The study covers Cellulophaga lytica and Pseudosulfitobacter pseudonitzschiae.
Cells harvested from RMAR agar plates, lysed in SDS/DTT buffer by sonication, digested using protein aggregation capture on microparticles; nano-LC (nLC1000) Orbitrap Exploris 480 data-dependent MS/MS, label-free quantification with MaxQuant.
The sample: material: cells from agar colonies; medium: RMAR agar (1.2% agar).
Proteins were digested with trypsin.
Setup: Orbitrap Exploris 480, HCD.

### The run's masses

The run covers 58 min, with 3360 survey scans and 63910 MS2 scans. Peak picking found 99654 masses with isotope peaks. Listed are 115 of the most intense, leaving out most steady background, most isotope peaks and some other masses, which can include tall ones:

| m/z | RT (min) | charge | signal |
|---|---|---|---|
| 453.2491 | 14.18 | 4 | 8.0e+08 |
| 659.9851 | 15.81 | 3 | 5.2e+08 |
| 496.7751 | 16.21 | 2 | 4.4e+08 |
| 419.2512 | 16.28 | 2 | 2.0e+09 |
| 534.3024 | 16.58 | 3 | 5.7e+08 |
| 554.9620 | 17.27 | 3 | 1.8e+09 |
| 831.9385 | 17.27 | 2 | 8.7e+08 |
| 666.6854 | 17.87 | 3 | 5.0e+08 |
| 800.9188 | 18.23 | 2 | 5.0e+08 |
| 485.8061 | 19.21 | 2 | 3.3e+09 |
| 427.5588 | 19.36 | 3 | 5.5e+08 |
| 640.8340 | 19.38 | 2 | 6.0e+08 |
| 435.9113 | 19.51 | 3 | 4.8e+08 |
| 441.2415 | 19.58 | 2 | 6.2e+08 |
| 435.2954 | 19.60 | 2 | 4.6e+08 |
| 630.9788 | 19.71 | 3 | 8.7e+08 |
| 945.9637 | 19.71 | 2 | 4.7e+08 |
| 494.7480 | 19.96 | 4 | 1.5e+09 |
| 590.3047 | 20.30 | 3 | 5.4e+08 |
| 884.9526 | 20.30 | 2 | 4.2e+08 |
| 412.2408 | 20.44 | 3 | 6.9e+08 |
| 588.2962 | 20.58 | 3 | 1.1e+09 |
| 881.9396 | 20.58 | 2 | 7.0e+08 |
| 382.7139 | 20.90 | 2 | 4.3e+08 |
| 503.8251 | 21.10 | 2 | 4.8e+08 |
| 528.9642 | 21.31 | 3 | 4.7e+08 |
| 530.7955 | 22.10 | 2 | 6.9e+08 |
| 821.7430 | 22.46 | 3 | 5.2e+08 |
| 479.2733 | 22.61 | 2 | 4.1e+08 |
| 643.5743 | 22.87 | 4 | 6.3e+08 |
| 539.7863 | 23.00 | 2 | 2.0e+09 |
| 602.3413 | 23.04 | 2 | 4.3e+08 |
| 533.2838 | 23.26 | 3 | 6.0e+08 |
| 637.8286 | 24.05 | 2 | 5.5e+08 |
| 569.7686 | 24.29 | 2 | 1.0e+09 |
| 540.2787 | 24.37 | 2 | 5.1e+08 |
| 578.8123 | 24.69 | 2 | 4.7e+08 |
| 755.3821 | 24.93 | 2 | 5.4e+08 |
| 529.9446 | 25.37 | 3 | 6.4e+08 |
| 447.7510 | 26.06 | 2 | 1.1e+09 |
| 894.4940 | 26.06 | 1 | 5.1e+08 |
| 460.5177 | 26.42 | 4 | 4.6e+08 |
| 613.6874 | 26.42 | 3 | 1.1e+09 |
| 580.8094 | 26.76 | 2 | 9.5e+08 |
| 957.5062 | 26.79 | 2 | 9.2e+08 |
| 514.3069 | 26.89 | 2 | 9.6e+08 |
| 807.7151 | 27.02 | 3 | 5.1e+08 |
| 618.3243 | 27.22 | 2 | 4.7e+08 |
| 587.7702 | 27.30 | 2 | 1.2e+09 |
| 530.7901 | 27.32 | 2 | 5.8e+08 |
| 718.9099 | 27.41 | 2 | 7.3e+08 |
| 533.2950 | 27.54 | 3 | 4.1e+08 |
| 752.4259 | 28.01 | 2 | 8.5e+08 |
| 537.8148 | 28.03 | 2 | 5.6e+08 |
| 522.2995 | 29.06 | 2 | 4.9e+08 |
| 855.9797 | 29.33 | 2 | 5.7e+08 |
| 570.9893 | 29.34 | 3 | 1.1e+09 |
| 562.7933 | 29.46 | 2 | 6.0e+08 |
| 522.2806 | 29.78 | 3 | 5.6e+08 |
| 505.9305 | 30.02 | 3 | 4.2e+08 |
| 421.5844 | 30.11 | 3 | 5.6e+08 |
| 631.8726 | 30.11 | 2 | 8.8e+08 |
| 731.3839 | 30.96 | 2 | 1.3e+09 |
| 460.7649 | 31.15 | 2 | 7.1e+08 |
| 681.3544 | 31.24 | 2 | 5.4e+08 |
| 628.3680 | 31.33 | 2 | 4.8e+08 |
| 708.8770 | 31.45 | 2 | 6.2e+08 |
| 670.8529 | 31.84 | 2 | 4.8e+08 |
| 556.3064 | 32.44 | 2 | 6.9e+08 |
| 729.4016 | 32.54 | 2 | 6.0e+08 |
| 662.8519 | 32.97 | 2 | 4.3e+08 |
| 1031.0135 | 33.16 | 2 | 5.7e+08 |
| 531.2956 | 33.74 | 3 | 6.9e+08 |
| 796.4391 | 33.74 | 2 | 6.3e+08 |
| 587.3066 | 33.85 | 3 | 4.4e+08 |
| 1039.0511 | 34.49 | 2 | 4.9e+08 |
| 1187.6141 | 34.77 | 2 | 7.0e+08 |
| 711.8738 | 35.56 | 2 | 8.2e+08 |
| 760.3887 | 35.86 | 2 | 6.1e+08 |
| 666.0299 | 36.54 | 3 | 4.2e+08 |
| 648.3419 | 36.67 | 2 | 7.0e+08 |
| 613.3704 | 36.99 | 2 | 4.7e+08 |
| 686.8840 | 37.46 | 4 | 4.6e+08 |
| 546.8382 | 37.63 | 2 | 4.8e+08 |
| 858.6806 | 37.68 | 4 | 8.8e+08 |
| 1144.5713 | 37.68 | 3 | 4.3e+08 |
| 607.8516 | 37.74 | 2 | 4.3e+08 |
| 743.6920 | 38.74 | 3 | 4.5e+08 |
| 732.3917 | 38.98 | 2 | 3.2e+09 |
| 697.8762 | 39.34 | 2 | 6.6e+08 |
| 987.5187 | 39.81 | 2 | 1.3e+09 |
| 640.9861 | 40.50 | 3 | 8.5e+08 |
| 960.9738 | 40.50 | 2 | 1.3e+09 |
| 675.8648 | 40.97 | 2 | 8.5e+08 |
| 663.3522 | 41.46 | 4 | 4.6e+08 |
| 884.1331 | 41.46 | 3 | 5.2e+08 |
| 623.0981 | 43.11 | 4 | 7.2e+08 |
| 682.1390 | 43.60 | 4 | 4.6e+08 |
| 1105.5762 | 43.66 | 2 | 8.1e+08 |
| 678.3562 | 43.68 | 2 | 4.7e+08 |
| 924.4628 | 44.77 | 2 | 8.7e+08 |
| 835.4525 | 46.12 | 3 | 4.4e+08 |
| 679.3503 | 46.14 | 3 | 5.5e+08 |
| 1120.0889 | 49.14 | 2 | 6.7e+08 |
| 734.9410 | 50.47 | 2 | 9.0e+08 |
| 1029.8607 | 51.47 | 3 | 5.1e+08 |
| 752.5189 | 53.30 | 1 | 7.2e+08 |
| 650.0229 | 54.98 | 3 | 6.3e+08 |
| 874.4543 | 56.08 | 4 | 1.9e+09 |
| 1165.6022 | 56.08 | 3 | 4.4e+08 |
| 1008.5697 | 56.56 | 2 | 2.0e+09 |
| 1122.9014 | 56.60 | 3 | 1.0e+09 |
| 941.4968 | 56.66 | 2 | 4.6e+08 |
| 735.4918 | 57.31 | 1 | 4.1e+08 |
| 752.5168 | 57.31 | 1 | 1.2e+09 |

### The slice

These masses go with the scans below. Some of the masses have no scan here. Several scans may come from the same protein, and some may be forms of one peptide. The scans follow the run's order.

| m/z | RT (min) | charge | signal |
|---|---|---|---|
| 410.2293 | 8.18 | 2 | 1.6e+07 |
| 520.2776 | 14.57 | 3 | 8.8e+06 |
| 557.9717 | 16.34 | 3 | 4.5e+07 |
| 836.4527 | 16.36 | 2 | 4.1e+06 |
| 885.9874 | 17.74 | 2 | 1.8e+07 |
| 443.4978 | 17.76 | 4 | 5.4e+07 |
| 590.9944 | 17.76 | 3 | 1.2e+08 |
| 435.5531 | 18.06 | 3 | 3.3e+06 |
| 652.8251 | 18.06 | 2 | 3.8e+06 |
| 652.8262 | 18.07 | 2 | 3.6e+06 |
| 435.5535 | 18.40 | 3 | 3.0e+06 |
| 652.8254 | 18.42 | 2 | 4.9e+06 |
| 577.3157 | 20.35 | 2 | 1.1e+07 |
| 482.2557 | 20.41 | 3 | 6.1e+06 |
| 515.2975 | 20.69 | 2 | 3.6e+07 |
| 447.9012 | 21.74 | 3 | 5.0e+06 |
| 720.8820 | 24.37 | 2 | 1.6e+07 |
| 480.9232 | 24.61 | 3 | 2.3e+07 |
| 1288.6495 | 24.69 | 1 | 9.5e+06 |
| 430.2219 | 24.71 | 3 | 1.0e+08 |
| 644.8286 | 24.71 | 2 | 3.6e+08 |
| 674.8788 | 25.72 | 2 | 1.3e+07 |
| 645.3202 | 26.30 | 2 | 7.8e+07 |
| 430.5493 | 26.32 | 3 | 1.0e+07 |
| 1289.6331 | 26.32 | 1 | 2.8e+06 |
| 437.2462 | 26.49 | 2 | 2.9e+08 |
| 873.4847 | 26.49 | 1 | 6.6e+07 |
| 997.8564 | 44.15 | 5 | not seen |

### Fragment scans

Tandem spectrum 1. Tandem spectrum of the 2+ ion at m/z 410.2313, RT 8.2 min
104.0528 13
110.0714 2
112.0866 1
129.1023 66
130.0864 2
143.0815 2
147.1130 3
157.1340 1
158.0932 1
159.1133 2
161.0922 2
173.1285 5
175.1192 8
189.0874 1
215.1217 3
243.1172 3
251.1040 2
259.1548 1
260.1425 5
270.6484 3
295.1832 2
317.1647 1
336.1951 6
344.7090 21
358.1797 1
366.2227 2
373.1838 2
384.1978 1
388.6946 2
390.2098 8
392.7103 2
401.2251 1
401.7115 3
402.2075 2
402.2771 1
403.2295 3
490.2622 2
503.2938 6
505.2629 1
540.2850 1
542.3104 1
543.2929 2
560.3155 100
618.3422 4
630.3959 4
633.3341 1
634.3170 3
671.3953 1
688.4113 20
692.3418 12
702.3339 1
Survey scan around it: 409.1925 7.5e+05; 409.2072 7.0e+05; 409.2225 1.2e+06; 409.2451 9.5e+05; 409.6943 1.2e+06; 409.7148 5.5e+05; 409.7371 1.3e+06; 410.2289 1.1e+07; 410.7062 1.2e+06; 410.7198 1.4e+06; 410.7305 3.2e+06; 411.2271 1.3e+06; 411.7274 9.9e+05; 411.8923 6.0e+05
Plausible peptides: {"MKGLSQR": 0.99}
From: Large ribosomal subunit protein uL16 (rplP, F0REZ9)
Explained peaks:
175.1192	y1
390.2098	y3
503.2938	y4
560.3155	y5
688.4113	y6
344.7090	y6 2+
260.1425	b2
317.1647	b3
158.0932	y1-NH3
373.1838	y3-NH3
542.3104	y5-H2O
543.2929	y5-NH3
336.1951	y6-NH3 2+
243.1172	b2-NH3
401.2251	precursor-H2O 2+
401.7115	precursor-NH3 2+
104.0528	imm(M)
112.0866	imm(R-NH3)

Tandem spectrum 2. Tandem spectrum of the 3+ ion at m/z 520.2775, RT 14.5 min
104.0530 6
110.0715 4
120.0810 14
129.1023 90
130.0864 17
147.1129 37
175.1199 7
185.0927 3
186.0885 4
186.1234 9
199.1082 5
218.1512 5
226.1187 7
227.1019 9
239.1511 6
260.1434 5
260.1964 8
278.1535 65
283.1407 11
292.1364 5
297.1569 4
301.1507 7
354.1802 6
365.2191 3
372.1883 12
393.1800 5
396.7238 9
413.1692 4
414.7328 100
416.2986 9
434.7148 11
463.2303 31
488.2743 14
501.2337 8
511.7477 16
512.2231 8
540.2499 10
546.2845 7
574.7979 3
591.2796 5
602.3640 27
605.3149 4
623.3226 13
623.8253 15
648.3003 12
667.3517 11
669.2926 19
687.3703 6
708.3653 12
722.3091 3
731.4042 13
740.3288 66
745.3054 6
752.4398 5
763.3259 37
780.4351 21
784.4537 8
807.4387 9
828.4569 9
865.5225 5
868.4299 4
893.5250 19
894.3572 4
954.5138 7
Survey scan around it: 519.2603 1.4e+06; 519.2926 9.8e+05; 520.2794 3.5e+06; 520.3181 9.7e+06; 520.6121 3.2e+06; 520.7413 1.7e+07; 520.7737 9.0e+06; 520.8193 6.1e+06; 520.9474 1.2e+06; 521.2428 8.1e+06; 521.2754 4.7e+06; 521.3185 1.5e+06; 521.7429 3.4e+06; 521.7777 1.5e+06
Plausible peptides: {"ANKPGHFVNTQFAK": 0.99}
From: Multifunctional fusion protein (fabZ, F0RCQ3)
Explained peaks:
147.1129	y1
218.1512	y2
365.2191	y3
708.3653	y6
807.4387	y7
954.5138	y8
546.2845	y9 2+
574.7979	y10 2+
623.3226	y11 2+
687.3703	y12 2+
186.0885	b2
605.3149	b6
129.1023	y1-H2O
130.0864	y1-NH3
297.1569	b3-NH3
226.1187	b5-NH3 2+
110.0715	imm(H)
120.0810	imm(F)
623.8253	y11 2+ iso1

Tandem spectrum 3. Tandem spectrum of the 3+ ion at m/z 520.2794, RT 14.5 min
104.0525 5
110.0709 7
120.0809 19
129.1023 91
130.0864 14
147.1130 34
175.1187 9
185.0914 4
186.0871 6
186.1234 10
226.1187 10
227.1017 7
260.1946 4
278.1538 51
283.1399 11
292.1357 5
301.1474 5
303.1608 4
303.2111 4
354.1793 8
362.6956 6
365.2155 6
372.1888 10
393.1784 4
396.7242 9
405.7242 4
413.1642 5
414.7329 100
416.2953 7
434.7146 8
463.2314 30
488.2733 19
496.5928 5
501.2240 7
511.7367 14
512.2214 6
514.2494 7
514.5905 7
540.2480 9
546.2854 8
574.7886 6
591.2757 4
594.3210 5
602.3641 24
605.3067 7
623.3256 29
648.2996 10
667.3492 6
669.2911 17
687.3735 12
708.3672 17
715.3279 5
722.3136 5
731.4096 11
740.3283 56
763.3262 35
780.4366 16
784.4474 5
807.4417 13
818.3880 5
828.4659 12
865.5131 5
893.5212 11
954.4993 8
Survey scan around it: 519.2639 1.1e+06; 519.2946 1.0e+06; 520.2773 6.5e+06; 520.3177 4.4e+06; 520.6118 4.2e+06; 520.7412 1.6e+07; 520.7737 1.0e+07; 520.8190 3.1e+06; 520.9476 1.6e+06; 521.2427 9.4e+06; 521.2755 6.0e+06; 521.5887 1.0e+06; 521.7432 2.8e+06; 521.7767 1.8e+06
The same precursor as scan 2 and at about the same time. The peaks in common include that scan's y3, y6, y7, y8, y9 2+, y10 2+, y11 2+ and y12 2+.
Plausible peptides: {"ANKPGHFVNTQFAK": 0.99}
From: Multifunctional fusion protein (fabZ, F0RCQ3)
Explained peaks:
147.1130	y1
365.2155	y3
594.3210	y5
708.3672	y6
807.4417	y7
954.4993	y8
546.2854	y9 2+
574.7886	y10 2+
623.3256	y11 2+
687.3735	y12 2+
496.5928	y13 3+
186.0871	b2
605.3067	b6
303.1608	b6 2+
129.1023	y1-H2O
130.0864	y1-NH3
226.1187	b5-NH3 2+
514.5905	precursor-NH3 3+
110.0709	imm(H)
120.0809	imm(F)

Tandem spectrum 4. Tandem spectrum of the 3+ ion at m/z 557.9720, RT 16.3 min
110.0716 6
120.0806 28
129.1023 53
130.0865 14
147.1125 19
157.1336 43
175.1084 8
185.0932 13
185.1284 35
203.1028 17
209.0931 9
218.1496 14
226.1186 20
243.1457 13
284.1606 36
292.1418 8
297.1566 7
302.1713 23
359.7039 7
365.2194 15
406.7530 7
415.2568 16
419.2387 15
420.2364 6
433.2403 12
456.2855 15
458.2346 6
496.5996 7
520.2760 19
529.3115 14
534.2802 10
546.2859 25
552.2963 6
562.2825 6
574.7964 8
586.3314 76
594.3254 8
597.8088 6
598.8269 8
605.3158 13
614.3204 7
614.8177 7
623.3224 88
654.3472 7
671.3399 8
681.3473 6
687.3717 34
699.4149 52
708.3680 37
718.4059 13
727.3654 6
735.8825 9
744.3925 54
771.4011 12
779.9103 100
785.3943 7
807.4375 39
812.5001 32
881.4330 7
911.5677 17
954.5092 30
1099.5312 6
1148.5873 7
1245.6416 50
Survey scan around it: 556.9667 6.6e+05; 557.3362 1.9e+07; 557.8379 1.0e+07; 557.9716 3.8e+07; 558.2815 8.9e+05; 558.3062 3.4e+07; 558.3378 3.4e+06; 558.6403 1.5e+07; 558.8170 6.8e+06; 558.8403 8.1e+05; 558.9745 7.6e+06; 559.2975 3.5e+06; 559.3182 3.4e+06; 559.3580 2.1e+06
Against scan 3, this peptide measures about 113.08 Da heavier. Recurring here: that scan's y6, y7, y8, y9 2+, y10 2+, y11 2+, y12 2+ and y13 3+. Moved by the same mass, divided by the ion's charge: scan 3's b6 2+ to 359.7039 (b7 2+ here).
Plausible peptides: {"IANKPGHFVNTQFAK": 0.99}
From: Multifunctional fusion protein (fabZ, F0RCQ3)
Explained peaks:
147.1125	y1
218.1496	y2
365.2194	y3
594.3254	y5
708.3680	y6
807.4375	y7
954.5092	y8
546.2859	y9 2+
1148.5873	y10
574.7964	y10 2+
1245.6416	y11
623.3224	y11 2+
687.3717	y12 2+
744.3925	y13 2+
496.5996	y13 3+
779.9103	y14 2+
520.2760	y14 3+
185.1284	b2
718.4059	b7
359.7039	b7 2+
433.2403	b8 2+
654.3472	b12 2+
129.1023	y1-H2O
130.0865	y1-NH3
614.3204	y11-H2O 2+
735.8825	y13-NH3 2+
771.4011	y14-NH3 2+
157.1336	a2
552.2963	precursor-NH3 3+
243.1457	internal-NK
292.1418	internal-PGH
420.2364	internal-KPGH
110.0716	imm(H)
120.0806	imm(F)
614.8177	y11-H2O 2+ iso1

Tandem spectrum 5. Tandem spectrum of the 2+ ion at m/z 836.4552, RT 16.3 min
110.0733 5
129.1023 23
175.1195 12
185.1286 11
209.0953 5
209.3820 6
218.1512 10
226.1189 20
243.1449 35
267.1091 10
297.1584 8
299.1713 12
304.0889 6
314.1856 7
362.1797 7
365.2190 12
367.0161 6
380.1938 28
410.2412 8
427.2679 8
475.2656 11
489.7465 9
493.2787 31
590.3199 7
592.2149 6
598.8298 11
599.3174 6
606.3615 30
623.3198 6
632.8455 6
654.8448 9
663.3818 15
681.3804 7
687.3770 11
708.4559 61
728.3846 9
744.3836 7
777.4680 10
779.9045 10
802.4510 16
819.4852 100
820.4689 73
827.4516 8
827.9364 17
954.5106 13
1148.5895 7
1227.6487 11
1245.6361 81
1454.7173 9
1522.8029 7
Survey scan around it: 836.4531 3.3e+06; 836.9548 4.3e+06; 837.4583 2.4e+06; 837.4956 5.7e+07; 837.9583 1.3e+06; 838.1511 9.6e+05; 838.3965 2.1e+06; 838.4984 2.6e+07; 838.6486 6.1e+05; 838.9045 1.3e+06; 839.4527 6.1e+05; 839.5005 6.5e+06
The same neutral mass as scan 4, at another charge and at about the same time. The peaks in common include scan 4's y3, y8, y10, y11, y11 2+, y12 2+, y13 2+ and y14 2+.
Plausible peptides: {"IANKPGHFVNTQFAK": 0.99}
From: Multifunctional fusion protein (fabZ, F0RCQ3)
Explained peaks:
218.1512	y2
365.2190	y3
493.2787	y4
954.5106	y8
1148.5895	y10
1245.6361	y11
623.3198	y11 2+
687.3770	y12 2+
744.3836	y13 2+
779.9045	y14 2+
185.1286	b2
299.1713	b3
427.2679	b4
590.3199	b11 2+
129.1023	y1-H2O
475.2656	y4-H2O
1227.6487	y11-H2O
410.2412	b4-NH3
827.4516	precursor-H2O 2+
827.9364	precursor-NH3 2+
314.1856	internal-ANK
110.0733	imm(H)

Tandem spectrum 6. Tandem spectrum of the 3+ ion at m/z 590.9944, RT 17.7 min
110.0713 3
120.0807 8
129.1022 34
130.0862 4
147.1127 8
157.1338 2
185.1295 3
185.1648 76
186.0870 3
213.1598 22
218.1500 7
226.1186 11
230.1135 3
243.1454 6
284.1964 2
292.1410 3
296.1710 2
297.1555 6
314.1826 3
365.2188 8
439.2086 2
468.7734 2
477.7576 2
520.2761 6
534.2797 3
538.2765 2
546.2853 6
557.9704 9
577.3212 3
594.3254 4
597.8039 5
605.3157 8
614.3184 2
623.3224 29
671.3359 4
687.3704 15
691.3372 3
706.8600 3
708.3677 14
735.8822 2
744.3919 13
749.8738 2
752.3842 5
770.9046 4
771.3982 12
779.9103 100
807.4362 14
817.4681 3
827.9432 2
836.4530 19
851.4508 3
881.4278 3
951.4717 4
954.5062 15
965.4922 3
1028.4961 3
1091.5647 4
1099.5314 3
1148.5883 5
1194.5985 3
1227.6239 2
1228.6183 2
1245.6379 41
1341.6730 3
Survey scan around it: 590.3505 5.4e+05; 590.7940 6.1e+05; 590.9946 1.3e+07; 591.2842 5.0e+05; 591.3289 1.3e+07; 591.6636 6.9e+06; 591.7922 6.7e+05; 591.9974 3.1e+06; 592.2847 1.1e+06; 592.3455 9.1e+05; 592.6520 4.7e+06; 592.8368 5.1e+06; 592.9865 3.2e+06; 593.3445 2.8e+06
Against scan 5, the neutral mass is about 99.07 Da heavier. Shared peaks include scan 5's y3, y8, y10, y11, y11 2+, y12 2+, y13 2+ and y14 2+. Moved by the same mass: that scan's b2 to 284.1964 (b3 here).
Plausible peptides: {"VIANKPGHFVNTQFAK": 0.99}
From: Multifunctional fusion protein (fabZ, F0RCQ3)
Explained peaks:
147.1127	y1
218.1500	y2
365.2188	y3
594.3254	y5
708.3677	y6
807.4362	y7
954.5062	y8
477.7576	y8 2+
1091.5647	y9
546.2853	y9 2+
1148.5883	y10
1245.6379	y11
623.3224	y11 2+
687.3704	y12 2+
744.3919	y13 2+
779.9103	y14 2+
520.2761	y14 3+
836.4530	y15 2+
557.9704	y15 3+
213.1598	b2
284.1964	b3
817.4681	b8
129.1022	y1-H2O
130.0862	y1-NH3
691.3372	y6-NH3
1227.6239	y11-H2O
1228.6183	y11-NH3
614.3184	y11-H2O 2+
735.8822	y13-NH3 2+
770.9046	y14-H2O 2+
771.3982	y14-NH3 2+
827.9432	y15-NH3 2+
185.1648	a2
157.1338	internal-IA-CO
185.1295	internal-IA
186.0870	internal-AN
230.1135	internal-TQ
243.1454	internal-NK
292.1410	internal-PGH
314.1826	internal-ANK
439.2086	internal-PGHF
538.2765	internal-PGHFV
110.0713	imm(H)
120.0807	imm(F)

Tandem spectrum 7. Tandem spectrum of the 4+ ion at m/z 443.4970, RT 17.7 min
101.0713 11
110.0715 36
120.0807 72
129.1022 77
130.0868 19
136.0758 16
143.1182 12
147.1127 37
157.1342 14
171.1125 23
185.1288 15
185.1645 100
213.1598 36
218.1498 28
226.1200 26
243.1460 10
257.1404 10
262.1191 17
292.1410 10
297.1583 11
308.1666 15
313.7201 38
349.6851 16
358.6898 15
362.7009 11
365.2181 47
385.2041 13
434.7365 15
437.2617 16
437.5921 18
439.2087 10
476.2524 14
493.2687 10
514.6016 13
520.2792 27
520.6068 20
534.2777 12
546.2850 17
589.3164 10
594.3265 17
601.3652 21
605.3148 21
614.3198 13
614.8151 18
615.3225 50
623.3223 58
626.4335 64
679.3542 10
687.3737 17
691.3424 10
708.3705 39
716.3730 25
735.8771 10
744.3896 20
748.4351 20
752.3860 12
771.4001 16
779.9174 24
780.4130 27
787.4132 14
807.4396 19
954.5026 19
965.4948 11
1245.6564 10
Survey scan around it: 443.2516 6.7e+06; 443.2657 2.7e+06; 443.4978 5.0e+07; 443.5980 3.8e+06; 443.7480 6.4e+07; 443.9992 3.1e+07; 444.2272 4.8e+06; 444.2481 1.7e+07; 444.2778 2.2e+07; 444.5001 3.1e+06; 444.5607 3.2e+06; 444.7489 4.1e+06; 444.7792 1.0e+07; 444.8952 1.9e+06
Same neutral mass as scan 6, in a different charge state and at about the same time. Recurring here: scan 6's y8, y9 2+, y11, y11 2+, y12 2+, y13 2+, y14 2+ and y14 3+.
Plausible peptides: {"VIANKPGHFVNTQFAK": 0.99}
From: Multifunctional fusion protein (fabZ, F0RCQ3)
Explained peaks:
147.1127	y1
218.1498	y2
365.2181	y3
493.2687	y4
594.3265	y5
708.3705	y6
807.4396	y7
954.5026	y8
546.2850	y9 2+
1245.6564	y11
623.3223	y11 2+
687.3737	y12 2+
744.3896	y13 2+
779.9174	y14 2+
520.2792	y14 3+
213.1598	b2
589.3164	b11 2+
129.1022	y1-H2O
130.0868	y1-NH3
476.2524	y4-NH3
691.3424	y6-NH3
614.3198	y11-H2O 2+
614.8151	y11-NH3 2+
735.8771	y13-NH3 2+
771.4001	y14-NH3 2+
185.1645	a2
157.1342	internal-IA-CO
185.1288	internal-IA
243.1460	internal-NK
292.1410	internal-PGH
439.2087	internal-PGHF
101.0713	imm(Q)
110.0715	imm(H)
120.0807	imm(F)
780.4130	y14 2+ iso1

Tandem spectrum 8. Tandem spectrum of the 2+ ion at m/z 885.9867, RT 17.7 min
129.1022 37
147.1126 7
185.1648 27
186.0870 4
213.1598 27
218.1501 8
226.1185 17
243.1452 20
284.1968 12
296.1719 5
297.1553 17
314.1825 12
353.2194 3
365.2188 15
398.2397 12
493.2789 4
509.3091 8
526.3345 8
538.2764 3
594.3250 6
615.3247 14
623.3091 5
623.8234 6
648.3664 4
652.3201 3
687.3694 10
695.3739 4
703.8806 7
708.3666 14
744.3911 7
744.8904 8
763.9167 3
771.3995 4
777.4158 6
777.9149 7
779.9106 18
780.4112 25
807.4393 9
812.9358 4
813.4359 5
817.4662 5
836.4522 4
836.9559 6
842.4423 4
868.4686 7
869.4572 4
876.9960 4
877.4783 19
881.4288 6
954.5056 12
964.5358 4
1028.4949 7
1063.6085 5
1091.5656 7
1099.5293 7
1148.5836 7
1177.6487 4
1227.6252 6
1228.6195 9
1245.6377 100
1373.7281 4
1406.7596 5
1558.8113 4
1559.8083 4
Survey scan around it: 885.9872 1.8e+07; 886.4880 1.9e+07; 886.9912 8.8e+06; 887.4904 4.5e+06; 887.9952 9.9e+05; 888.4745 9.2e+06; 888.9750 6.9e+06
The same neutral mass as scan 7, at another charge and at about the same time. Recurring here: scan 7's y5, y6, y7, y8, y11, y12 2+, y13 2+ and y14 2+.
Plausible peptides: {"VIANKPGHFVNTQFAK": 0.99}
From: Multifunctional fusion protein (fabZ, F0RCQ3)
Explained peaks:
147.1126	y1
218.1501	y2
365.2188	y3
493.2789	y4
594.3250	y5
708.3666	y6
807.4393	y7
954.5056	y8
1091.5656	y9
1148.5836	y10
1245.6377	y11
1373.7281	y12
687.3694	y12 2+
744.3911	y13 2+
1558.8113	y14
779.9106	y14 2+
836.4522	y15 2+
213.1598	b2
284.1968	b3
398.2397	b4
526.3345	b5
817.4662	b8
964.5358	b9
1063.6085	b10
1177.6487	b11
1406.7596	b13
703.8806	b13 2+
777.4158	b14 2+
812.9358	b15 2+
129.1022	y1-H2O
1227.6252	y11-H2O
1228.6195	y11-NH3
771.3995	y14-NH3 2+
509.3091	b5-NH3
695.3739	b13-NH3 2+
185.1648	a2
877.4783	precursor-NH3 2+
186.0870	internal-AN
243.1452	internal-NK
314.1825	internal-ANK
538.2764	internal-PGHFV
652.3201	internal-PGHFVN
744.8904	y13 2+ iso1
777.9149	b14 2+ iso1
780.4112	y14 2+ iso1
813.4359	b15 2+ iso1
836.9559	y15 2+ iso1
1559.8083	y14 iso1

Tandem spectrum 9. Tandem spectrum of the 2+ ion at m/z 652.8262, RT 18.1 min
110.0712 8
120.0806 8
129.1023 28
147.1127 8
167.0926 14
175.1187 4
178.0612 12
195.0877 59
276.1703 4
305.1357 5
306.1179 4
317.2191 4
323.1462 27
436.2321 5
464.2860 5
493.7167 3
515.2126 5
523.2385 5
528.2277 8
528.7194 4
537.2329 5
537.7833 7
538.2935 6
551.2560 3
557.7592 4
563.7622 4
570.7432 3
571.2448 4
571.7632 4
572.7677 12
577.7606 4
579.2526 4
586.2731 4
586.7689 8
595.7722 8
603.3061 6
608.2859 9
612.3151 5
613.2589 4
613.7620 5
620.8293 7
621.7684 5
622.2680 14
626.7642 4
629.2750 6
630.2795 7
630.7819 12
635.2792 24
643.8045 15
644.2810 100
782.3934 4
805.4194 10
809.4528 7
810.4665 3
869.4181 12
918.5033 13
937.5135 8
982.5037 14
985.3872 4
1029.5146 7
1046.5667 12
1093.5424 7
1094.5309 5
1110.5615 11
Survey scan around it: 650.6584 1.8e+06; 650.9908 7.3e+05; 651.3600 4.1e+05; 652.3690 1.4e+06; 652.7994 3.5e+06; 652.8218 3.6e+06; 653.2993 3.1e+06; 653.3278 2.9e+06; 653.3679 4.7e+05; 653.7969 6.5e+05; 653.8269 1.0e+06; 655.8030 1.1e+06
Plausible peptides: {"GHQLSNGM[Oxidation]FGIK": 0.99}
From: Large ribosomal subunit protein uL16 (rplP, F0REZ9)
Explained peaks:
147.1127	y1
317.2191	y3
464.2860	y4
782.3934	y7
869.4181	y8
982.5037	y9
1110.5615	y10
195.0877	b2
323.1462	b3
436.2321	b4
129.1023	y1-H2O
805.4194	y8-CH4SO
918.5033	y9-CH4SO
1046.5667	y10-CH4SO
1093.5424	y10-NH3
305.1357	b3-H2O
306.1179	b3-NH3
1094.5309	b11-CH4SO
167.0926	a2
620.8293	precursor-CH4SO 2+
110.0712	imm(H)
120.0806	imm(F)

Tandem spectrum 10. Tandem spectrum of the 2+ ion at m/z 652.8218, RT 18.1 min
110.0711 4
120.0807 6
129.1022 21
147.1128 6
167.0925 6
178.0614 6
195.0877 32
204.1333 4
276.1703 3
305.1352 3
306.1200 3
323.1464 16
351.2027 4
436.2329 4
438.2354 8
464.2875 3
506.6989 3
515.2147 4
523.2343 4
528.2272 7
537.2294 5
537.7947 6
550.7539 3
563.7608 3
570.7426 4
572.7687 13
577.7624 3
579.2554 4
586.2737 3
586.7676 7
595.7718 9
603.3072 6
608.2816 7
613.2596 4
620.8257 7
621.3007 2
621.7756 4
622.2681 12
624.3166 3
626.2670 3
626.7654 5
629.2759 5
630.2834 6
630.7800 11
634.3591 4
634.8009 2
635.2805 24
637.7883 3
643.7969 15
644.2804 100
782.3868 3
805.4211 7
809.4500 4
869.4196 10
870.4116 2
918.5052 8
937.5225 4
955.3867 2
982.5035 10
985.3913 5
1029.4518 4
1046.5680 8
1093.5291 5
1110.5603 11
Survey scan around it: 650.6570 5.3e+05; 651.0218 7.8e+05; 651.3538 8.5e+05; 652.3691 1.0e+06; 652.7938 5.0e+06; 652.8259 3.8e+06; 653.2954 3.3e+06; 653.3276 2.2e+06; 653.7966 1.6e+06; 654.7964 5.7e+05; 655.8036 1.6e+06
The same precursor as scan 9 and at about the same time. Recurring here: scan 9's b3, b4, y1, y4, y7, y8, y9 and y10.
Plausible peptides: {"GHQLSNGM[Oxidation]FGIK": 0.90}
From: Large ribosomal subunit protein uL16 (rplP, F0REZ9)
Explained peaks:
147.1128	y1
464.2875	y4
782.3868	y7
869.4196	y8
982.5035	y9
1110.5603	y10
624.3166	y11 2+
195.0877	b2
323.1464	b3
436.2329	b4
523.2343	b10 2+
129.1022	y1-H2O
805.4211	y8-CH4SO
918.5052	y9-CH4SO
1046.5680	y10-CH4SO
1093.5291	y10-NH3
305.1352	b3-H2O
306.1200	b3-NH3
167.0925	a2
620.8257	precursor-CH4SO 2+
110.0711	imm(H)
120.0807	imm(F)

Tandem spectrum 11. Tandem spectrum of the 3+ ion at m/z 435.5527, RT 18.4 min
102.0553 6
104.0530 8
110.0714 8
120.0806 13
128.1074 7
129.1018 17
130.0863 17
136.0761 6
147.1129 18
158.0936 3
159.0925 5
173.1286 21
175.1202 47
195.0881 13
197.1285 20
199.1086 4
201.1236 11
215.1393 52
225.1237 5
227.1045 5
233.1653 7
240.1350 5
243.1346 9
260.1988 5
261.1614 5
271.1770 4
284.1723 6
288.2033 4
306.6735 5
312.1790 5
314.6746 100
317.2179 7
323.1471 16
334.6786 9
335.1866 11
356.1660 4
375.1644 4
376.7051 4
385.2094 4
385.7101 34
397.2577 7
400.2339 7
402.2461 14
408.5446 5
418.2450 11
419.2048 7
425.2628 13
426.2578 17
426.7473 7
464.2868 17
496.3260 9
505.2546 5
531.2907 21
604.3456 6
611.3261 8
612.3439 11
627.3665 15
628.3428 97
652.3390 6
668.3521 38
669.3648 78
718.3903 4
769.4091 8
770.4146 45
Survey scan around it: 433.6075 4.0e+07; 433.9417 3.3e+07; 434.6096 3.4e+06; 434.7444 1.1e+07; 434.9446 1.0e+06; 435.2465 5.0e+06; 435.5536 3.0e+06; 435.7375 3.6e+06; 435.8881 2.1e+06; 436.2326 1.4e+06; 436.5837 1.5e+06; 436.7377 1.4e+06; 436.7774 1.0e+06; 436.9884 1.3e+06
Same neutral mass as scan 9, at another charge and at about the same time. Shared peaks include scan 9's b2, b3, y1, y3 and y4.
Plausible peptides: {"GHQLSNGM[Oxidation]FGIK": 0.99}
From: Large ribosomal subunit protein uL16 (rplP, F0REZ9)
Explained peaks:
147.1129	y1
260.1988	y2
317.2179	y3
464.2868	y4
611.3261	y5
668.3521	y6
334.6786	y6 2+
195.0881	b2
323.1471	b3
129.1018	y1-H2O
130.0863	y1-NH3
604.3456	y6-CH4SO
718.3903	y7-CH4SO
419.2048	b4-NH3
505.2546	b5-H2O
104.0530	imm(M)
110.0714	imm(H)
120.0806	imm(F)

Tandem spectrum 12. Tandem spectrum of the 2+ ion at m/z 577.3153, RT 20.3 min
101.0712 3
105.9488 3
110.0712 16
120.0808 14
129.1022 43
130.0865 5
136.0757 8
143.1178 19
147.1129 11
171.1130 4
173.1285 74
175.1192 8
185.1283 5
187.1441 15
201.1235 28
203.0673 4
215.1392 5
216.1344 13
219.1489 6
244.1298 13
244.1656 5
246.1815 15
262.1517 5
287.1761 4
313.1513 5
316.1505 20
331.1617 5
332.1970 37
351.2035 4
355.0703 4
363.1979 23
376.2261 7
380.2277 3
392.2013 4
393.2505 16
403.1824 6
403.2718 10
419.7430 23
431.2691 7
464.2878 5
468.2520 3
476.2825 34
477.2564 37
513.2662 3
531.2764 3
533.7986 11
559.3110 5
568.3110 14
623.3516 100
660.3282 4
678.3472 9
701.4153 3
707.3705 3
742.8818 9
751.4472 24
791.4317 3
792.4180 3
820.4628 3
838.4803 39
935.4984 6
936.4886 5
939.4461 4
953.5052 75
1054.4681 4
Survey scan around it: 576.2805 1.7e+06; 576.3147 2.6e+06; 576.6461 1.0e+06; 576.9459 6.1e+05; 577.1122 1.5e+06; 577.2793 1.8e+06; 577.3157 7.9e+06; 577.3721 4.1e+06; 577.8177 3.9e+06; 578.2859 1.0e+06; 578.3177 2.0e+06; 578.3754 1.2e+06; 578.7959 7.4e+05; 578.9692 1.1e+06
Plausible peptides: {"SLDSKFITSR": 0.99}
From: Large ribosomal subunit protein uL16 (rplP, F0REZ9)
Explained peaks:
175.1192	y1
262.1517	y2
363.1979	y3
476.2825	y4
623.3516	y5
751.4472	y6
376.2261	y6 2+
838.4803	y7
419.7430	y7 2+
953.5052	y8
477.2564	y8 2+
533.7986	y9 2+
201.1235	b2
316.1505	b3
403.1824	b4
531.2764	b5
678.3472	b6
791.4317	b7
820.4628	y7-H2O
935.4984	y8-H2O
468.2520	y8-H2O 2+
513.2662	b5-H2O
331.1617	b6-NH3 2+
173.1285	a2
568.3110	precursor-H2O 2+
187.1441	internal-IT-CO
203.0673	internal-DS
215.1392	internal-IT
216.1344	internal-SK
120.0808	imm(F)

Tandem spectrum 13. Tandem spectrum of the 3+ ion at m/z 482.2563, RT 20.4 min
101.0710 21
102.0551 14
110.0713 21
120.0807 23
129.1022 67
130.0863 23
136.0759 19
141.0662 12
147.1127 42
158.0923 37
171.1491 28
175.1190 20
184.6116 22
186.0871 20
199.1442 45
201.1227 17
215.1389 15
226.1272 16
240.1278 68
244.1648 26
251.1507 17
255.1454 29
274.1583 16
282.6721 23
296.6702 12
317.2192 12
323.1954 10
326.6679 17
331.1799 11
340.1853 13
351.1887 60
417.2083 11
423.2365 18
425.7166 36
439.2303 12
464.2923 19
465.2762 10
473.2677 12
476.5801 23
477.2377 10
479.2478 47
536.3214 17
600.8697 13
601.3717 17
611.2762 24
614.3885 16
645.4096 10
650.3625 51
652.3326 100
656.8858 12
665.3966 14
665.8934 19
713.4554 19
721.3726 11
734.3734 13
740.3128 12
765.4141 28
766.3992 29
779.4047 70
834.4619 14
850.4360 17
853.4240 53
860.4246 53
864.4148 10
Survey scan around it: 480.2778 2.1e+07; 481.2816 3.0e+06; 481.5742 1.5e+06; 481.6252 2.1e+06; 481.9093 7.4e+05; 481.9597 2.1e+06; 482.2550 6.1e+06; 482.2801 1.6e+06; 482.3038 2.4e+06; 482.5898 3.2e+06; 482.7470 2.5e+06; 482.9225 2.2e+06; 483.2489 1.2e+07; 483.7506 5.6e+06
Against scan 9, the neutral mass is about 140.11 Da heavier. The peaks in common include scan 9's y1, y3 and y4.
Plausible peptides: {"RGHQLSNGMFGIK": 0.99}
From: Large ribosomal subunit protein uL16 (rplP, F0REZ9)
Explained peaks:
147.1127	y1
317.2192	y3
464.2923	y4
766.3992	y7
853.4240	y8
351.1887	b3
479.2478	b4
240.1278	b4 2+
296.6702	b5 2+
340.1853	b6 2+
850.4360	b8
425.7166	b8 2+
129.1022	y1-H2O
130.0863	y1-NH3
331.1799	b6-H2O 2+
417.2083	b8-NH3 2+
323.1954	a3
476.5801	precursor-NH3 3+
101.0710	imm(Q)
110.0713	imm(H)
120.0807	imm(F)

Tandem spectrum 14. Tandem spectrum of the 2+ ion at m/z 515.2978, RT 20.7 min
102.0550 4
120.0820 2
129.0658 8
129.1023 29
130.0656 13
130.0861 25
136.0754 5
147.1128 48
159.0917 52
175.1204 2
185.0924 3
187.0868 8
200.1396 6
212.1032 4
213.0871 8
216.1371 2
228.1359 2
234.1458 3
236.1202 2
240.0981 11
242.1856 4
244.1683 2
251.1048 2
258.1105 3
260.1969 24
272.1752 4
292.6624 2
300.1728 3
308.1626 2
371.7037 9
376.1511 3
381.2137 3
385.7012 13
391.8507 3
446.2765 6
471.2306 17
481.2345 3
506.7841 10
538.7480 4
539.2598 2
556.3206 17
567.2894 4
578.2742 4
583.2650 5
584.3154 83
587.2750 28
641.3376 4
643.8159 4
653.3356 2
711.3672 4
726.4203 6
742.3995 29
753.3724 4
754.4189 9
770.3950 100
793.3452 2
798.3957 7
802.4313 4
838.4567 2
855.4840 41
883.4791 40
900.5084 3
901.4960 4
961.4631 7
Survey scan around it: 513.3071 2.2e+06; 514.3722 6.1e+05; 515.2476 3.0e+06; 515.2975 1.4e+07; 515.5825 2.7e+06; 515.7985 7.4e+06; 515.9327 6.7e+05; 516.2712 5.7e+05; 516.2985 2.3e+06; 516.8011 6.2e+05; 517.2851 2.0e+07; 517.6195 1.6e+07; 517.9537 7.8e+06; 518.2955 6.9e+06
Plausible peptides: {"REGQLWIK": 0.99}
From: Large ribosomal subunit protein uL16 (rplP, F0REZ9)
Explained peaks:
147.1128	y1
260.1969	y2
446.2765	y3
471.2306	b4
236.1202	b4 2+
584.3154	b5
292.6624	b5 2+
770.3950	b6
385.7012	b6 2+
883.4791	b7
129.1023	y1-H2O
130.0861	y1-NH3
242.1856	y2-H2O
567.2894	b5-NH3
753.3724	b6-NH3
556.3206	a5
742.3995	a6
855.4840	a7
506.7841	precursor-NH3 2+
272.1752	internal-LW-CO
300.1728	internal-LW
102.0550	imm(E)
159.0917	imm(W)
Probably mixed in: EQLPDYSKSDFSK (3+), giving y2 234.1458, b2 258.1105, y3 381.2137, y6 711.3672, y7 798.3957, b8 961.4631

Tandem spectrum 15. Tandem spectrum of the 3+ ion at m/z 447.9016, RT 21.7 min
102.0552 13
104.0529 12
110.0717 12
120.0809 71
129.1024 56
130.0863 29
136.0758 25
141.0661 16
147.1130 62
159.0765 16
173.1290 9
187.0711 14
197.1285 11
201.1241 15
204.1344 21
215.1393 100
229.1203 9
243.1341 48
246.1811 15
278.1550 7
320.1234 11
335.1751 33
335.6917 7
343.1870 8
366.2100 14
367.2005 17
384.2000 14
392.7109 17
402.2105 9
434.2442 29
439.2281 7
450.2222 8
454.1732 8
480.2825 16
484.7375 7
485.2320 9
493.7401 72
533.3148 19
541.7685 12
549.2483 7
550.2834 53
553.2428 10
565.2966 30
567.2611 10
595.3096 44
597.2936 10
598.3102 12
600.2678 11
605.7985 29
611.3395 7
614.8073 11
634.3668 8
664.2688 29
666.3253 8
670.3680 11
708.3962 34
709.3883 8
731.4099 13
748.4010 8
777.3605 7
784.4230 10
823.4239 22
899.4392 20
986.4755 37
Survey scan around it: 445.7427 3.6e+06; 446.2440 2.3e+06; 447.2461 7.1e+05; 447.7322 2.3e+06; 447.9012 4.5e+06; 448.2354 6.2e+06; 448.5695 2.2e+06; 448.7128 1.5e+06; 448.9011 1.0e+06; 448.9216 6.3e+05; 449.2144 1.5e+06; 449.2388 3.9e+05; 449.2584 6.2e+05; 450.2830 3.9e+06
Plausible peptides: {"LELSDNHVVGMK": 0.99}
From: Multifunctional fusion protein (fabZ, F0RCQ3)
Explained peaks:
147.1130	y1
278.1550	y2
335.1751	y3
434.2442	y4
533.3148	y5
670.3680	y6
335.6917	y6 2+
784.4230	y7
392.7109	y7 2+
899.4392	y8
450.2222	y8 2+
986.4755	y9
493.7401	y9 2+
550.2834	y10 2+
614.8073	y11 2+
243.1341	b2
129.1024	y1-H2O
130.0863	y1-NH3
384.2000	y7-NH3 2+
484.7375	y9-H2O 2+
485.2320	y9-NH3 2+
541.7685	y10-NH3 2+
605.7985	y11-H2O 2+
215.1393	a2
173.1290	internal-LS-CO
201.1241	internal-LS
102.0552	imm(E)
104.0529	imm(M)
110.0717	imm(H)

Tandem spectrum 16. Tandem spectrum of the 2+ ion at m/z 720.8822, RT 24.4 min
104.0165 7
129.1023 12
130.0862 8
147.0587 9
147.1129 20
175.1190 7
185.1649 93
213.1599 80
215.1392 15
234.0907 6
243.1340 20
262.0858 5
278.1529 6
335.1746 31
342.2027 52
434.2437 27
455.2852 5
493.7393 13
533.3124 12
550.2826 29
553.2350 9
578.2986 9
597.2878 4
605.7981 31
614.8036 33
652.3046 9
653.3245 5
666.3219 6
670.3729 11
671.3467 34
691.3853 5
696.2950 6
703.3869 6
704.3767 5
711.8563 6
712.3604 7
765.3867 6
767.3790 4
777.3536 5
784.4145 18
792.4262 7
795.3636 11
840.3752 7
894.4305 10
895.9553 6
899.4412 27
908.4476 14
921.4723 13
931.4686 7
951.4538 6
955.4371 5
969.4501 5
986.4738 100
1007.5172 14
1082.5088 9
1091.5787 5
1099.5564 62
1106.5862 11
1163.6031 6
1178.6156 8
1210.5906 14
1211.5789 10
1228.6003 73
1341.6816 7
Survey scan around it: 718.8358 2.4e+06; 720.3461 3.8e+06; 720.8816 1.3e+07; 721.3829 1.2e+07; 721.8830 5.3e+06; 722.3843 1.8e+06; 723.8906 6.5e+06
Relative to scan 15, the neutral mass is about 99.07 Da heavier. The peaks in common include scan 15's y5, y6, y7, y8, y9, y9 2+, y10 2+ and y11 2+. Shifted by that mass: that scan's b2 to 342.2027 (b3 here).
Plausible peptides: {"VLELSDNHVVGMK": 0.99}
From: Multifunctional fusion protein (fabZ, F0RCQ3)
Explained peaks:
147.1129	y1
278.1529	y2
335.1746	y3
434.2437	y4
533.3124	y5
670.3729	y6
784.4145	y7
899.4412	y8
986.4738	y9
493.7393	y9 2+
1099.5564	y10
550.2826	y10 2+
1228.6003	y11
614.8036	y11 2+
1341.6816	y12
671.3467	y12 2+
213.1599	b2
342.2027	b3
455.2852	b4
908.4476	b8
1007.5172	b9
1106.5862	b10
1163.6031	b11
129.1023	y1-H2O
130.0862	y1-NH3
969.4501	y9-NH3
1210.5906	y11-H2O
1211.5789	y11-NH3
605.7981	y11-H2O 2+
185.1649	a2
712.3604	precursor-NH3 2+
215.1392	internal-LE-CO
243.1340	internal-LE

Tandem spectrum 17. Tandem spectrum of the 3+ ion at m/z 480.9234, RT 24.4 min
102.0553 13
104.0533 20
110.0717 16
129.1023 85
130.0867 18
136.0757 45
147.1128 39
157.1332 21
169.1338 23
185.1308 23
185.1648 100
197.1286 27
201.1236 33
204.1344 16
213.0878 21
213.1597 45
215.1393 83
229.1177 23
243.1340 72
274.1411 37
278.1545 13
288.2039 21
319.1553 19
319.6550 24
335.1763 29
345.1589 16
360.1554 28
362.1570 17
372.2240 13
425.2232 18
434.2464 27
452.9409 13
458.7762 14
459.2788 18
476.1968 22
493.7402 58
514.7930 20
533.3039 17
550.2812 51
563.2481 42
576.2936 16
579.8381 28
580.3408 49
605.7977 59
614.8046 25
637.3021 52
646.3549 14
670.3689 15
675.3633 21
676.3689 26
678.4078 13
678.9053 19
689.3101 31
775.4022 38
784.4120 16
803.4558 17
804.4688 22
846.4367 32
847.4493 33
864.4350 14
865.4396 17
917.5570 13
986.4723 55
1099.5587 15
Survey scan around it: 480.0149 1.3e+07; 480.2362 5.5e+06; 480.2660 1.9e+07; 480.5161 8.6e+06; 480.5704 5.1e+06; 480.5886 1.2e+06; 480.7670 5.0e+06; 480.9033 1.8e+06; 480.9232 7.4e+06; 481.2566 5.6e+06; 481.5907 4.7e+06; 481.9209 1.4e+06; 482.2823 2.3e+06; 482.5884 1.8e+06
Same neutral mass as scan 16, at another charge and at about the same time. The peaks in common include that scan's y5, y6, y7, y9, y9 2+, y10, y10 2+ and y11 2+.
Plausible peptides: {"VLELSDNHVVGMK": 0.99}
From: Multifunctional fusion protein (fabZ, F0RCQ3)
Explained peaks:
147.1128	y1
278.1545	y2
335.1763	y3
434.2464	y4
533.3039	y5
670.3689	y6
784.4120	y7
986.4723	y9
493.7402	y9 2+
1099.5587	y10
550.2812	y10 2+
614.8046	y11 2+
213.1597	b2
129.1023	y1-H2O
130.0867	y1-NH3
605.7977	y11-H2O 2+
185.1648	a2
102.0553	imm(E)
104.0533	imm(M)
110.0717	imm(H)
Probably mixed in: SHHNVGGLPDFMK (3+), giving b3 362.1570, y3 425.2232, b4 476.1968, y5 637.3021, b7 689.3101

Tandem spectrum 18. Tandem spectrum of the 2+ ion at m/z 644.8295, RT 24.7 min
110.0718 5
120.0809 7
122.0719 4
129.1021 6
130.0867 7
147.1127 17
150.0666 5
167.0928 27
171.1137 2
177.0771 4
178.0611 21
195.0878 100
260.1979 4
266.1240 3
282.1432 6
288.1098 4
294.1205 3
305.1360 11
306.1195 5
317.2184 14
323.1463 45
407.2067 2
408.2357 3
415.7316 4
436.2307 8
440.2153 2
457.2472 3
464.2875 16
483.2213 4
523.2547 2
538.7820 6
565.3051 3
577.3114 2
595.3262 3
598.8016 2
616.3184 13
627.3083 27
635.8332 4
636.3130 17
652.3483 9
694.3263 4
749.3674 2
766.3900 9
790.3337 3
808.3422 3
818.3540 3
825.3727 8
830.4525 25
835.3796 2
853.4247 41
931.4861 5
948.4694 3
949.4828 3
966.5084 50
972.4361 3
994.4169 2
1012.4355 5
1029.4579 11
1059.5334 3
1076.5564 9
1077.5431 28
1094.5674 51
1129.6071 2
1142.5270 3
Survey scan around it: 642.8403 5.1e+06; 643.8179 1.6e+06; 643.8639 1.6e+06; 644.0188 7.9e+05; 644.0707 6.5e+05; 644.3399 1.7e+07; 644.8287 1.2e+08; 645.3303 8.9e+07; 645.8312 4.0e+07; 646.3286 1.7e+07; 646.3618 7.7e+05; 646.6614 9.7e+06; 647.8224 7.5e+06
Relative to scan 10, the neutral mass is about 15.98 Da lighter. Shared peaks include that scan's b2, b3, b4, y1 and y4. Moved by the same mass, divided by the ion's charge: that scan's y7 to 766.3900, y8 to 853.4247, y9 to 966.5084, y10 to 1094.5674, y11 2+ to 616.3184.
Plausible peptides: {"GHQLSNGMFGIK": 0.99}
From: Large ribosomal subunit protein uL16 (rplP, F0REZ9)
Explained peaks:
147.1127	y1
260.1979	y2
317.2184	y3
464.2875	y4
595.3262	y5
652.3483	y6
766.3900	y7
853.4247	y8
966.5084	y9
1094.5674	y10
616.3184	y11 2+
195.0878	b2
323.1463	b3
436.2307	b4
694.3263	b7
825.3727	b8
972.4361	b9
1029.4579	b10
129.1021	y1-H2O
130.0867	y1-NH3
749.3674	y7-NH3
949.4828	y9-NH3
1076.5564	y10-H2O
1077.5431	y10-NH3
538.7820	y10-H2O 2+
177.0771	b2-H2O
305.1360	b3-H2O
306.1195	b3-NH3
808.3422	b8-NH3
1012.4355	b10-NH3
167.0928	a2
408.2357	a4
636.3130	precursor-NH3 2+
171.1137	internal-GI
266.1240	internal-HQ
110.0718	imm(H)
120.0809	imm(F)

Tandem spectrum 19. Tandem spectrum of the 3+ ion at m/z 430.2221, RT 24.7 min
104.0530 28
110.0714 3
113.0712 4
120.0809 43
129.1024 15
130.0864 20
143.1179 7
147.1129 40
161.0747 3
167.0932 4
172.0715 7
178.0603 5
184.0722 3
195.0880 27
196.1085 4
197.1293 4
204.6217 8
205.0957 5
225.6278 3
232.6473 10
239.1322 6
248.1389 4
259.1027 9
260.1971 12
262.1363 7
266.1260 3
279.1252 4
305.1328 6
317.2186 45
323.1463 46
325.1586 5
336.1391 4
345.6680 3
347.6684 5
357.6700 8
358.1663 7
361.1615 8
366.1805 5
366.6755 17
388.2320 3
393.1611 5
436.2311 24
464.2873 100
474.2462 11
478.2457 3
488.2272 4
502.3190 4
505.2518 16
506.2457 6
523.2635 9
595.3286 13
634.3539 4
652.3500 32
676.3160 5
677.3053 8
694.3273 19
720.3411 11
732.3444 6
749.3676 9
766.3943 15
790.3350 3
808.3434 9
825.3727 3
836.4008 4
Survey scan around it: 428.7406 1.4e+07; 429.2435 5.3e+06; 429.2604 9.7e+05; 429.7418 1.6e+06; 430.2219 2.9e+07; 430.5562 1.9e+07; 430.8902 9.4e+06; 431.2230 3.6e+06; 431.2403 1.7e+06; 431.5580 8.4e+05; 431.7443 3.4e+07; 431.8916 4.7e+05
The same neutral mass as scan 18, in a different charge state and at about the same time. The peaks in common include that scan's b8, y1, y2, y3, y4, y5, y6 and y7.
Plausible peptides: {"GHQLSNGMFGIK": 0.99}
From: Large ribosomal subunit protein uL16 (rplP, F0REZ9)
Explained peaks:
147.1129	y1
260.1971	y2
317.2186	y3
464.2873	y4
232.6473	y4 2+
595.3286	y5
652.3500	y6
766.3943	y7
195.0880	b2
323.1463	b3
436.2311	b4
523.2635	b5
262.1363	b5 2+
694.3273	b7
347.6684	b7 2+
825.3727	b8
129.1024	y1-H2O
130.0864	y1-NH3
749.3676	y7-NH3
836.4008	y8-NH3
305.1328	b3-H2O
505.2518	b5-H2O
676.3160	b7-H2O
677.3053	b7-NH3
808.3434	b8-NH3
167.0932	a2
172.0715	internal-NG
205.0957	internal-FG
259.1027	internal-SNG
266.1260	internal-HQ
336.1391	internal-GMF
393.1611	internal-GMFG
104.0530	imm(M)
110.0714	imm(H)
120.0809	imm(F)

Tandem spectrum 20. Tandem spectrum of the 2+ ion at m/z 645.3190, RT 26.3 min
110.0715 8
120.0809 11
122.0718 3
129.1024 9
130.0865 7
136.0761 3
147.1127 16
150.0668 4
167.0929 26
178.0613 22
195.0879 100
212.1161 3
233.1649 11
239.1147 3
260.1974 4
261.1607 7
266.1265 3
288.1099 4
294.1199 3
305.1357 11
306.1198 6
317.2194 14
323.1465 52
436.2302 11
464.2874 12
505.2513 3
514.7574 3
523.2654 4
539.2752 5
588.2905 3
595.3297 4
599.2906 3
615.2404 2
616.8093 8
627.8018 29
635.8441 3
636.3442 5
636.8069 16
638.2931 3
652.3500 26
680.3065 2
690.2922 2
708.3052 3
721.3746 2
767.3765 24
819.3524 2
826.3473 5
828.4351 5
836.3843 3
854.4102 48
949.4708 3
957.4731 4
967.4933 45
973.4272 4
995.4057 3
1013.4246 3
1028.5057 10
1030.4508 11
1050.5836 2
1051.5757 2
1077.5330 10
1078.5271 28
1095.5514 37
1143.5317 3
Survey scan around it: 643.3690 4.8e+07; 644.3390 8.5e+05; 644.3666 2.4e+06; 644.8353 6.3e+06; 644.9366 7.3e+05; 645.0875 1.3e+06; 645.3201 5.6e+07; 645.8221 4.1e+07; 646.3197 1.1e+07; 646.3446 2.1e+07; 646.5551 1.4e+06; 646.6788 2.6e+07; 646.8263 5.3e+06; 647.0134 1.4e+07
Against scan 19, this peptide measures about 0.98 Da heavier. The peaks in common include scan 19's b4, b5, y1, y2, y3, y4, y5 and y6. Shifted by that mass: scan 19's b8 to 826.3473, y7 to 767.3765.
Plausible peptides: {"GHQLSN[Deamidated]GMFGIK": 0.99}
From: Large ribosomal subunit protein uL16 (rplP, F0REZ9)
Explained peaks:
147.1127	y1
260.1974	y2
317.2194	y3
464.2874	y4
595.3297	y5
652.3500	y6
767.3765	y7
854.4102	y8
967.4933	y9
1095.5514	y10
616.8093	y11 2+
195.0879	b2
323.1465	b3
436.2302	b4
523.2654	b5
638.2931	b6
826.3473	b8
973.4272	b9
1030.4508	b10
1143.5317	b11
129.1024	y1-H2O
130.0865	y1-NH3
1077.5330	y10-H2O
1078.5271	y10-NH3
539.2752	y10-H2O 2+
305.1357	b3-H2O
306.1198	b3-NH3
505.2513	b5-H2O
1013.4246	b10-NH3
167.0929	a2
636.8069	precursor-NH3 2+
266.1265	internal-HQ
110.0715	imm(H)
120.0809	imm(F)

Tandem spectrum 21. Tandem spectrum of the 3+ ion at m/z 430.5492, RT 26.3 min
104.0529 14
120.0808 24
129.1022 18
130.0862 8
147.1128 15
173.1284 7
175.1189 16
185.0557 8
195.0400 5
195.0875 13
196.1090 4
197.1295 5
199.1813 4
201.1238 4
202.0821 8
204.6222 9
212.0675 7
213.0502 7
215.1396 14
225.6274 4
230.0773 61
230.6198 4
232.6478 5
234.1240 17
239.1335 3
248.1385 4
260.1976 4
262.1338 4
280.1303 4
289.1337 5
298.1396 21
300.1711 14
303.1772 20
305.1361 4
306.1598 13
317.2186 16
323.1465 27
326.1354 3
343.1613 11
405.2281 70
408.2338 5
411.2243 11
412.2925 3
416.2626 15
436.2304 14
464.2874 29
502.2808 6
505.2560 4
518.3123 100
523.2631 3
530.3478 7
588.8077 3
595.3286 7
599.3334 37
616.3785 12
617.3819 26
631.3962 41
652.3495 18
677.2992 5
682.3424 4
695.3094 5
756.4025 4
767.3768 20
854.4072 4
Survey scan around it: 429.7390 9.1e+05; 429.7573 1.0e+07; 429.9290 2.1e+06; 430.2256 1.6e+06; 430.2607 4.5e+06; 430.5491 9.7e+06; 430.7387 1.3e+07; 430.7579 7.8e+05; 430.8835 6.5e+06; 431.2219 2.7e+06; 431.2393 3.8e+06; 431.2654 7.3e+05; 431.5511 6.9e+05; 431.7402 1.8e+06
Same neutral mass as scan 20, at another charge and at about the same time. The peaks in common include that scan's y1, y2, y3, y4, y5, y6, y7 and y8.
Plausible peptides: {"GHQLSN[Deamidated]GMFGIK": 0.99}
From: Large ribosomal subunit protein uL16 (rplP, F0REZ9)
Explained peaks:
147.1128	y1
260.1976	y2
317.2186	y3
464.2874	y4
232.6478	y4 2+
595.3286	y5
652.3495	y6
767.3768	y7
854.4072	y8
195.0875	b2
323.1465	b3
436.2304	b4
523.2631	b5
262.1338	b5 2+
695.3094	b7
129.1022	y1-H2O
130.0862	y1-NH3
305.1361	b3-H2O
505.2560	b5-H2O
677.2992	b7-H2O
408.2338	a4
104.0529	imm(M)
120.0808	imm(F)

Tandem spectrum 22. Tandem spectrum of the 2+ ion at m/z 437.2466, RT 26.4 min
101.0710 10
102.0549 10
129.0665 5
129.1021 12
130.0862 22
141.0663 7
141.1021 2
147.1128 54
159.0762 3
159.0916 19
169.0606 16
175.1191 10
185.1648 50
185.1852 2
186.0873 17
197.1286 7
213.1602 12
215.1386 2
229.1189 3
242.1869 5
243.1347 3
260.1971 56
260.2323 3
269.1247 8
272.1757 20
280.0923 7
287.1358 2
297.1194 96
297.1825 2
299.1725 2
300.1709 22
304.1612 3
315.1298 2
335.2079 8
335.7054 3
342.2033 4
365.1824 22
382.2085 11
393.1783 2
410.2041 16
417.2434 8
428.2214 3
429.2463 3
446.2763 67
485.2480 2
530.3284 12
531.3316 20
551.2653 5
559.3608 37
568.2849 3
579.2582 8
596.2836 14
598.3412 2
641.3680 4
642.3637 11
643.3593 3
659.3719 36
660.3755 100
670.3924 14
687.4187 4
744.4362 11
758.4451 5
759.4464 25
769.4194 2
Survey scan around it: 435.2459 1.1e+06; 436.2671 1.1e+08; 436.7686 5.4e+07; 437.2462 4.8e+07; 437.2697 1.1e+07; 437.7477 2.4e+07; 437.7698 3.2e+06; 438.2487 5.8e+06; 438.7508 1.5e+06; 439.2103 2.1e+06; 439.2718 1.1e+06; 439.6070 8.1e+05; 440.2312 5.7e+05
Compared with scan 14, this peptide measures about 156.10 Da lighter. The peaks in common include that scan's y1, y2 and y3. Shifted by that mass: that scan's b4 to 315.1298 (b3 here).
Plausible peptides: {"EGQLWIK": 0.99}
From: Large ribosomal subunit protein uL16 (rplP, F0REZ9)
Explained peaks:
147.1128	y1
260.1971	y2
446.2763	y3
559.3608	y4
687.4187	y5
744.4362	y6
315.1298	b3
129.1021	y1-H2O
130.0862	y1-NH3
242.1869	y2-H2O
429.2463	y3-NH3
670.3924	y5-NH3
169.0606	b2-H2O
297.1194	b3-H2O
410.2041	b4-H2O
596.2836	b5-H2O
102.0549	a1
159.0762	a2
287.1358	a3
186.0873	internal-GQ
272.1757	internal-LW-CO
299.1725	internal-GQL
300.1709	internal-LW
485.2480	internal-GQLW
101.0710	imm(Q)
159.0916	imm(W)

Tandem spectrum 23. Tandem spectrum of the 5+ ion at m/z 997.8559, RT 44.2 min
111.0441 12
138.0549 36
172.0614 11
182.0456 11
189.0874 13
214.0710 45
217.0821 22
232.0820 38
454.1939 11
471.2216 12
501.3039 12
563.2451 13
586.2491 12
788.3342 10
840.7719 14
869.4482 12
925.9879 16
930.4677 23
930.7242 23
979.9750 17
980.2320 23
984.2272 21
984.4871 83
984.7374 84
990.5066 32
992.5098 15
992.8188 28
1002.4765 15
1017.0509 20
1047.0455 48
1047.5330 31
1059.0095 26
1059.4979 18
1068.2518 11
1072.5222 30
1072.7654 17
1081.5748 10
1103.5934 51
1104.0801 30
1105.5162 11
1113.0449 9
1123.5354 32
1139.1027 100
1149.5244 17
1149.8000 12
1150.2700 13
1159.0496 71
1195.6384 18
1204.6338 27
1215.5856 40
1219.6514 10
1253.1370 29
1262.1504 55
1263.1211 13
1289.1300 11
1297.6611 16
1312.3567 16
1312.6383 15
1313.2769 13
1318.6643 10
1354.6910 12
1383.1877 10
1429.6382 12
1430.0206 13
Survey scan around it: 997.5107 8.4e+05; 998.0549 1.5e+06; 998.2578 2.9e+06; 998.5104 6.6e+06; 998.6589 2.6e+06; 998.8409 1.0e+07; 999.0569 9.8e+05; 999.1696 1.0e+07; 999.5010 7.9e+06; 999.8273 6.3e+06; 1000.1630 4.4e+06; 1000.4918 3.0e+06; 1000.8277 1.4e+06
Plausible peptides: unknown

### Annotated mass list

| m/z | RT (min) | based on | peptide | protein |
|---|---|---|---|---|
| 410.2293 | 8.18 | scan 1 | MKGLSQR | rplP |
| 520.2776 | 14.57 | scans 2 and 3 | ANKPGHFVNTQFAK | fabZ |
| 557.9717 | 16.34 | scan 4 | IANKPGHFVNTQFAK | fabZ |
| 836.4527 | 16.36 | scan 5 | IANKPGHFVNTQFAK | fabZ |
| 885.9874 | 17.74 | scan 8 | VIANKPGHFVNTQFAK | fabZ |
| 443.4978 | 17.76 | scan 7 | VIANKPGHFVNTQFAK | fabZ |
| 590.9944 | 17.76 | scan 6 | VIANKPGHFVNTQFAK | fabZ |
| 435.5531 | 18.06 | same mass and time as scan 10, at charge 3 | GHQLSNGM[Oxidation]FGIK | rplP |
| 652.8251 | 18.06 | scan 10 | GHQLSNGM[Oxidation]FGIK | rplP |
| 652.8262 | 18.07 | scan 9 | GHQLSNGM[Oxidation]FGIK | rplP |
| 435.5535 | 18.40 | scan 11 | GHQLSNGM[Oxidation]FGIK | rplP |
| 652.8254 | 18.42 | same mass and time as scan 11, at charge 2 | GHQLSNGM[Oxidation]FGIK | rplP |
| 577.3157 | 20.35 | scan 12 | SLDSKFITSR | rplP |
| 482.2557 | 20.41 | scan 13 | RGHQLSNGMFGIK | rplP |
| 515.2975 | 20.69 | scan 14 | REGQLWIK | rplP |
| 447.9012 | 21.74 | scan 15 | LELSDNHVVGMK | fabZ |
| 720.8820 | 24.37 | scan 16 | VLELSDNHVVGMK | fabZ |
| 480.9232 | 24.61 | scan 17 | VLELSDNHVVGMK | fabZ |
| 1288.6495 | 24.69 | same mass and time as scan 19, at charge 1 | GHQLSNGMFGIK | rplP |
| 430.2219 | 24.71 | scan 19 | GHQLSNGMFGIK | rplP |
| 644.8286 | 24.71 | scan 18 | GHQLSNGMFGIK | rplP |
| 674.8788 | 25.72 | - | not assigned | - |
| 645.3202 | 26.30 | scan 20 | GHQLSN[Deamidated]GMFGIK | rplP |
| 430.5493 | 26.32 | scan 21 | GHQLSN[Deamidated]GMFGIK | rplP |
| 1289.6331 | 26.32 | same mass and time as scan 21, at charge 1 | GHQLSN[Deamidated]GMFGIK | rplP |
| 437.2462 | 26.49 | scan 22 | EGQLWIK | rplP |
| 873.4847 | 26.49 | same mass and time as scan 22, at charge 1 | EGQLWIK | rplP |
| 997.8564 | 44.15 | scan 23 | not assigned | - |

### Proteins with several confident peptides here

- Scans 1, 9, 10, 11, 12, 13, 14, 18, 19, 20, 21 and 22: 6 peptides of Large ribosomal subunit protein uL16 (rplP, F0REZ9). These scans cover residues 17-45 and 60-67 of its 139 residues.
- Scans 2, 3, 4, 5, 6, 7, 8, 15, 16 and 17: 5 peptides of Multifunctional fusion protein (fabZ, F0RCQ3). These scans cover residues 285-300 and 346-358 of its 467 residues.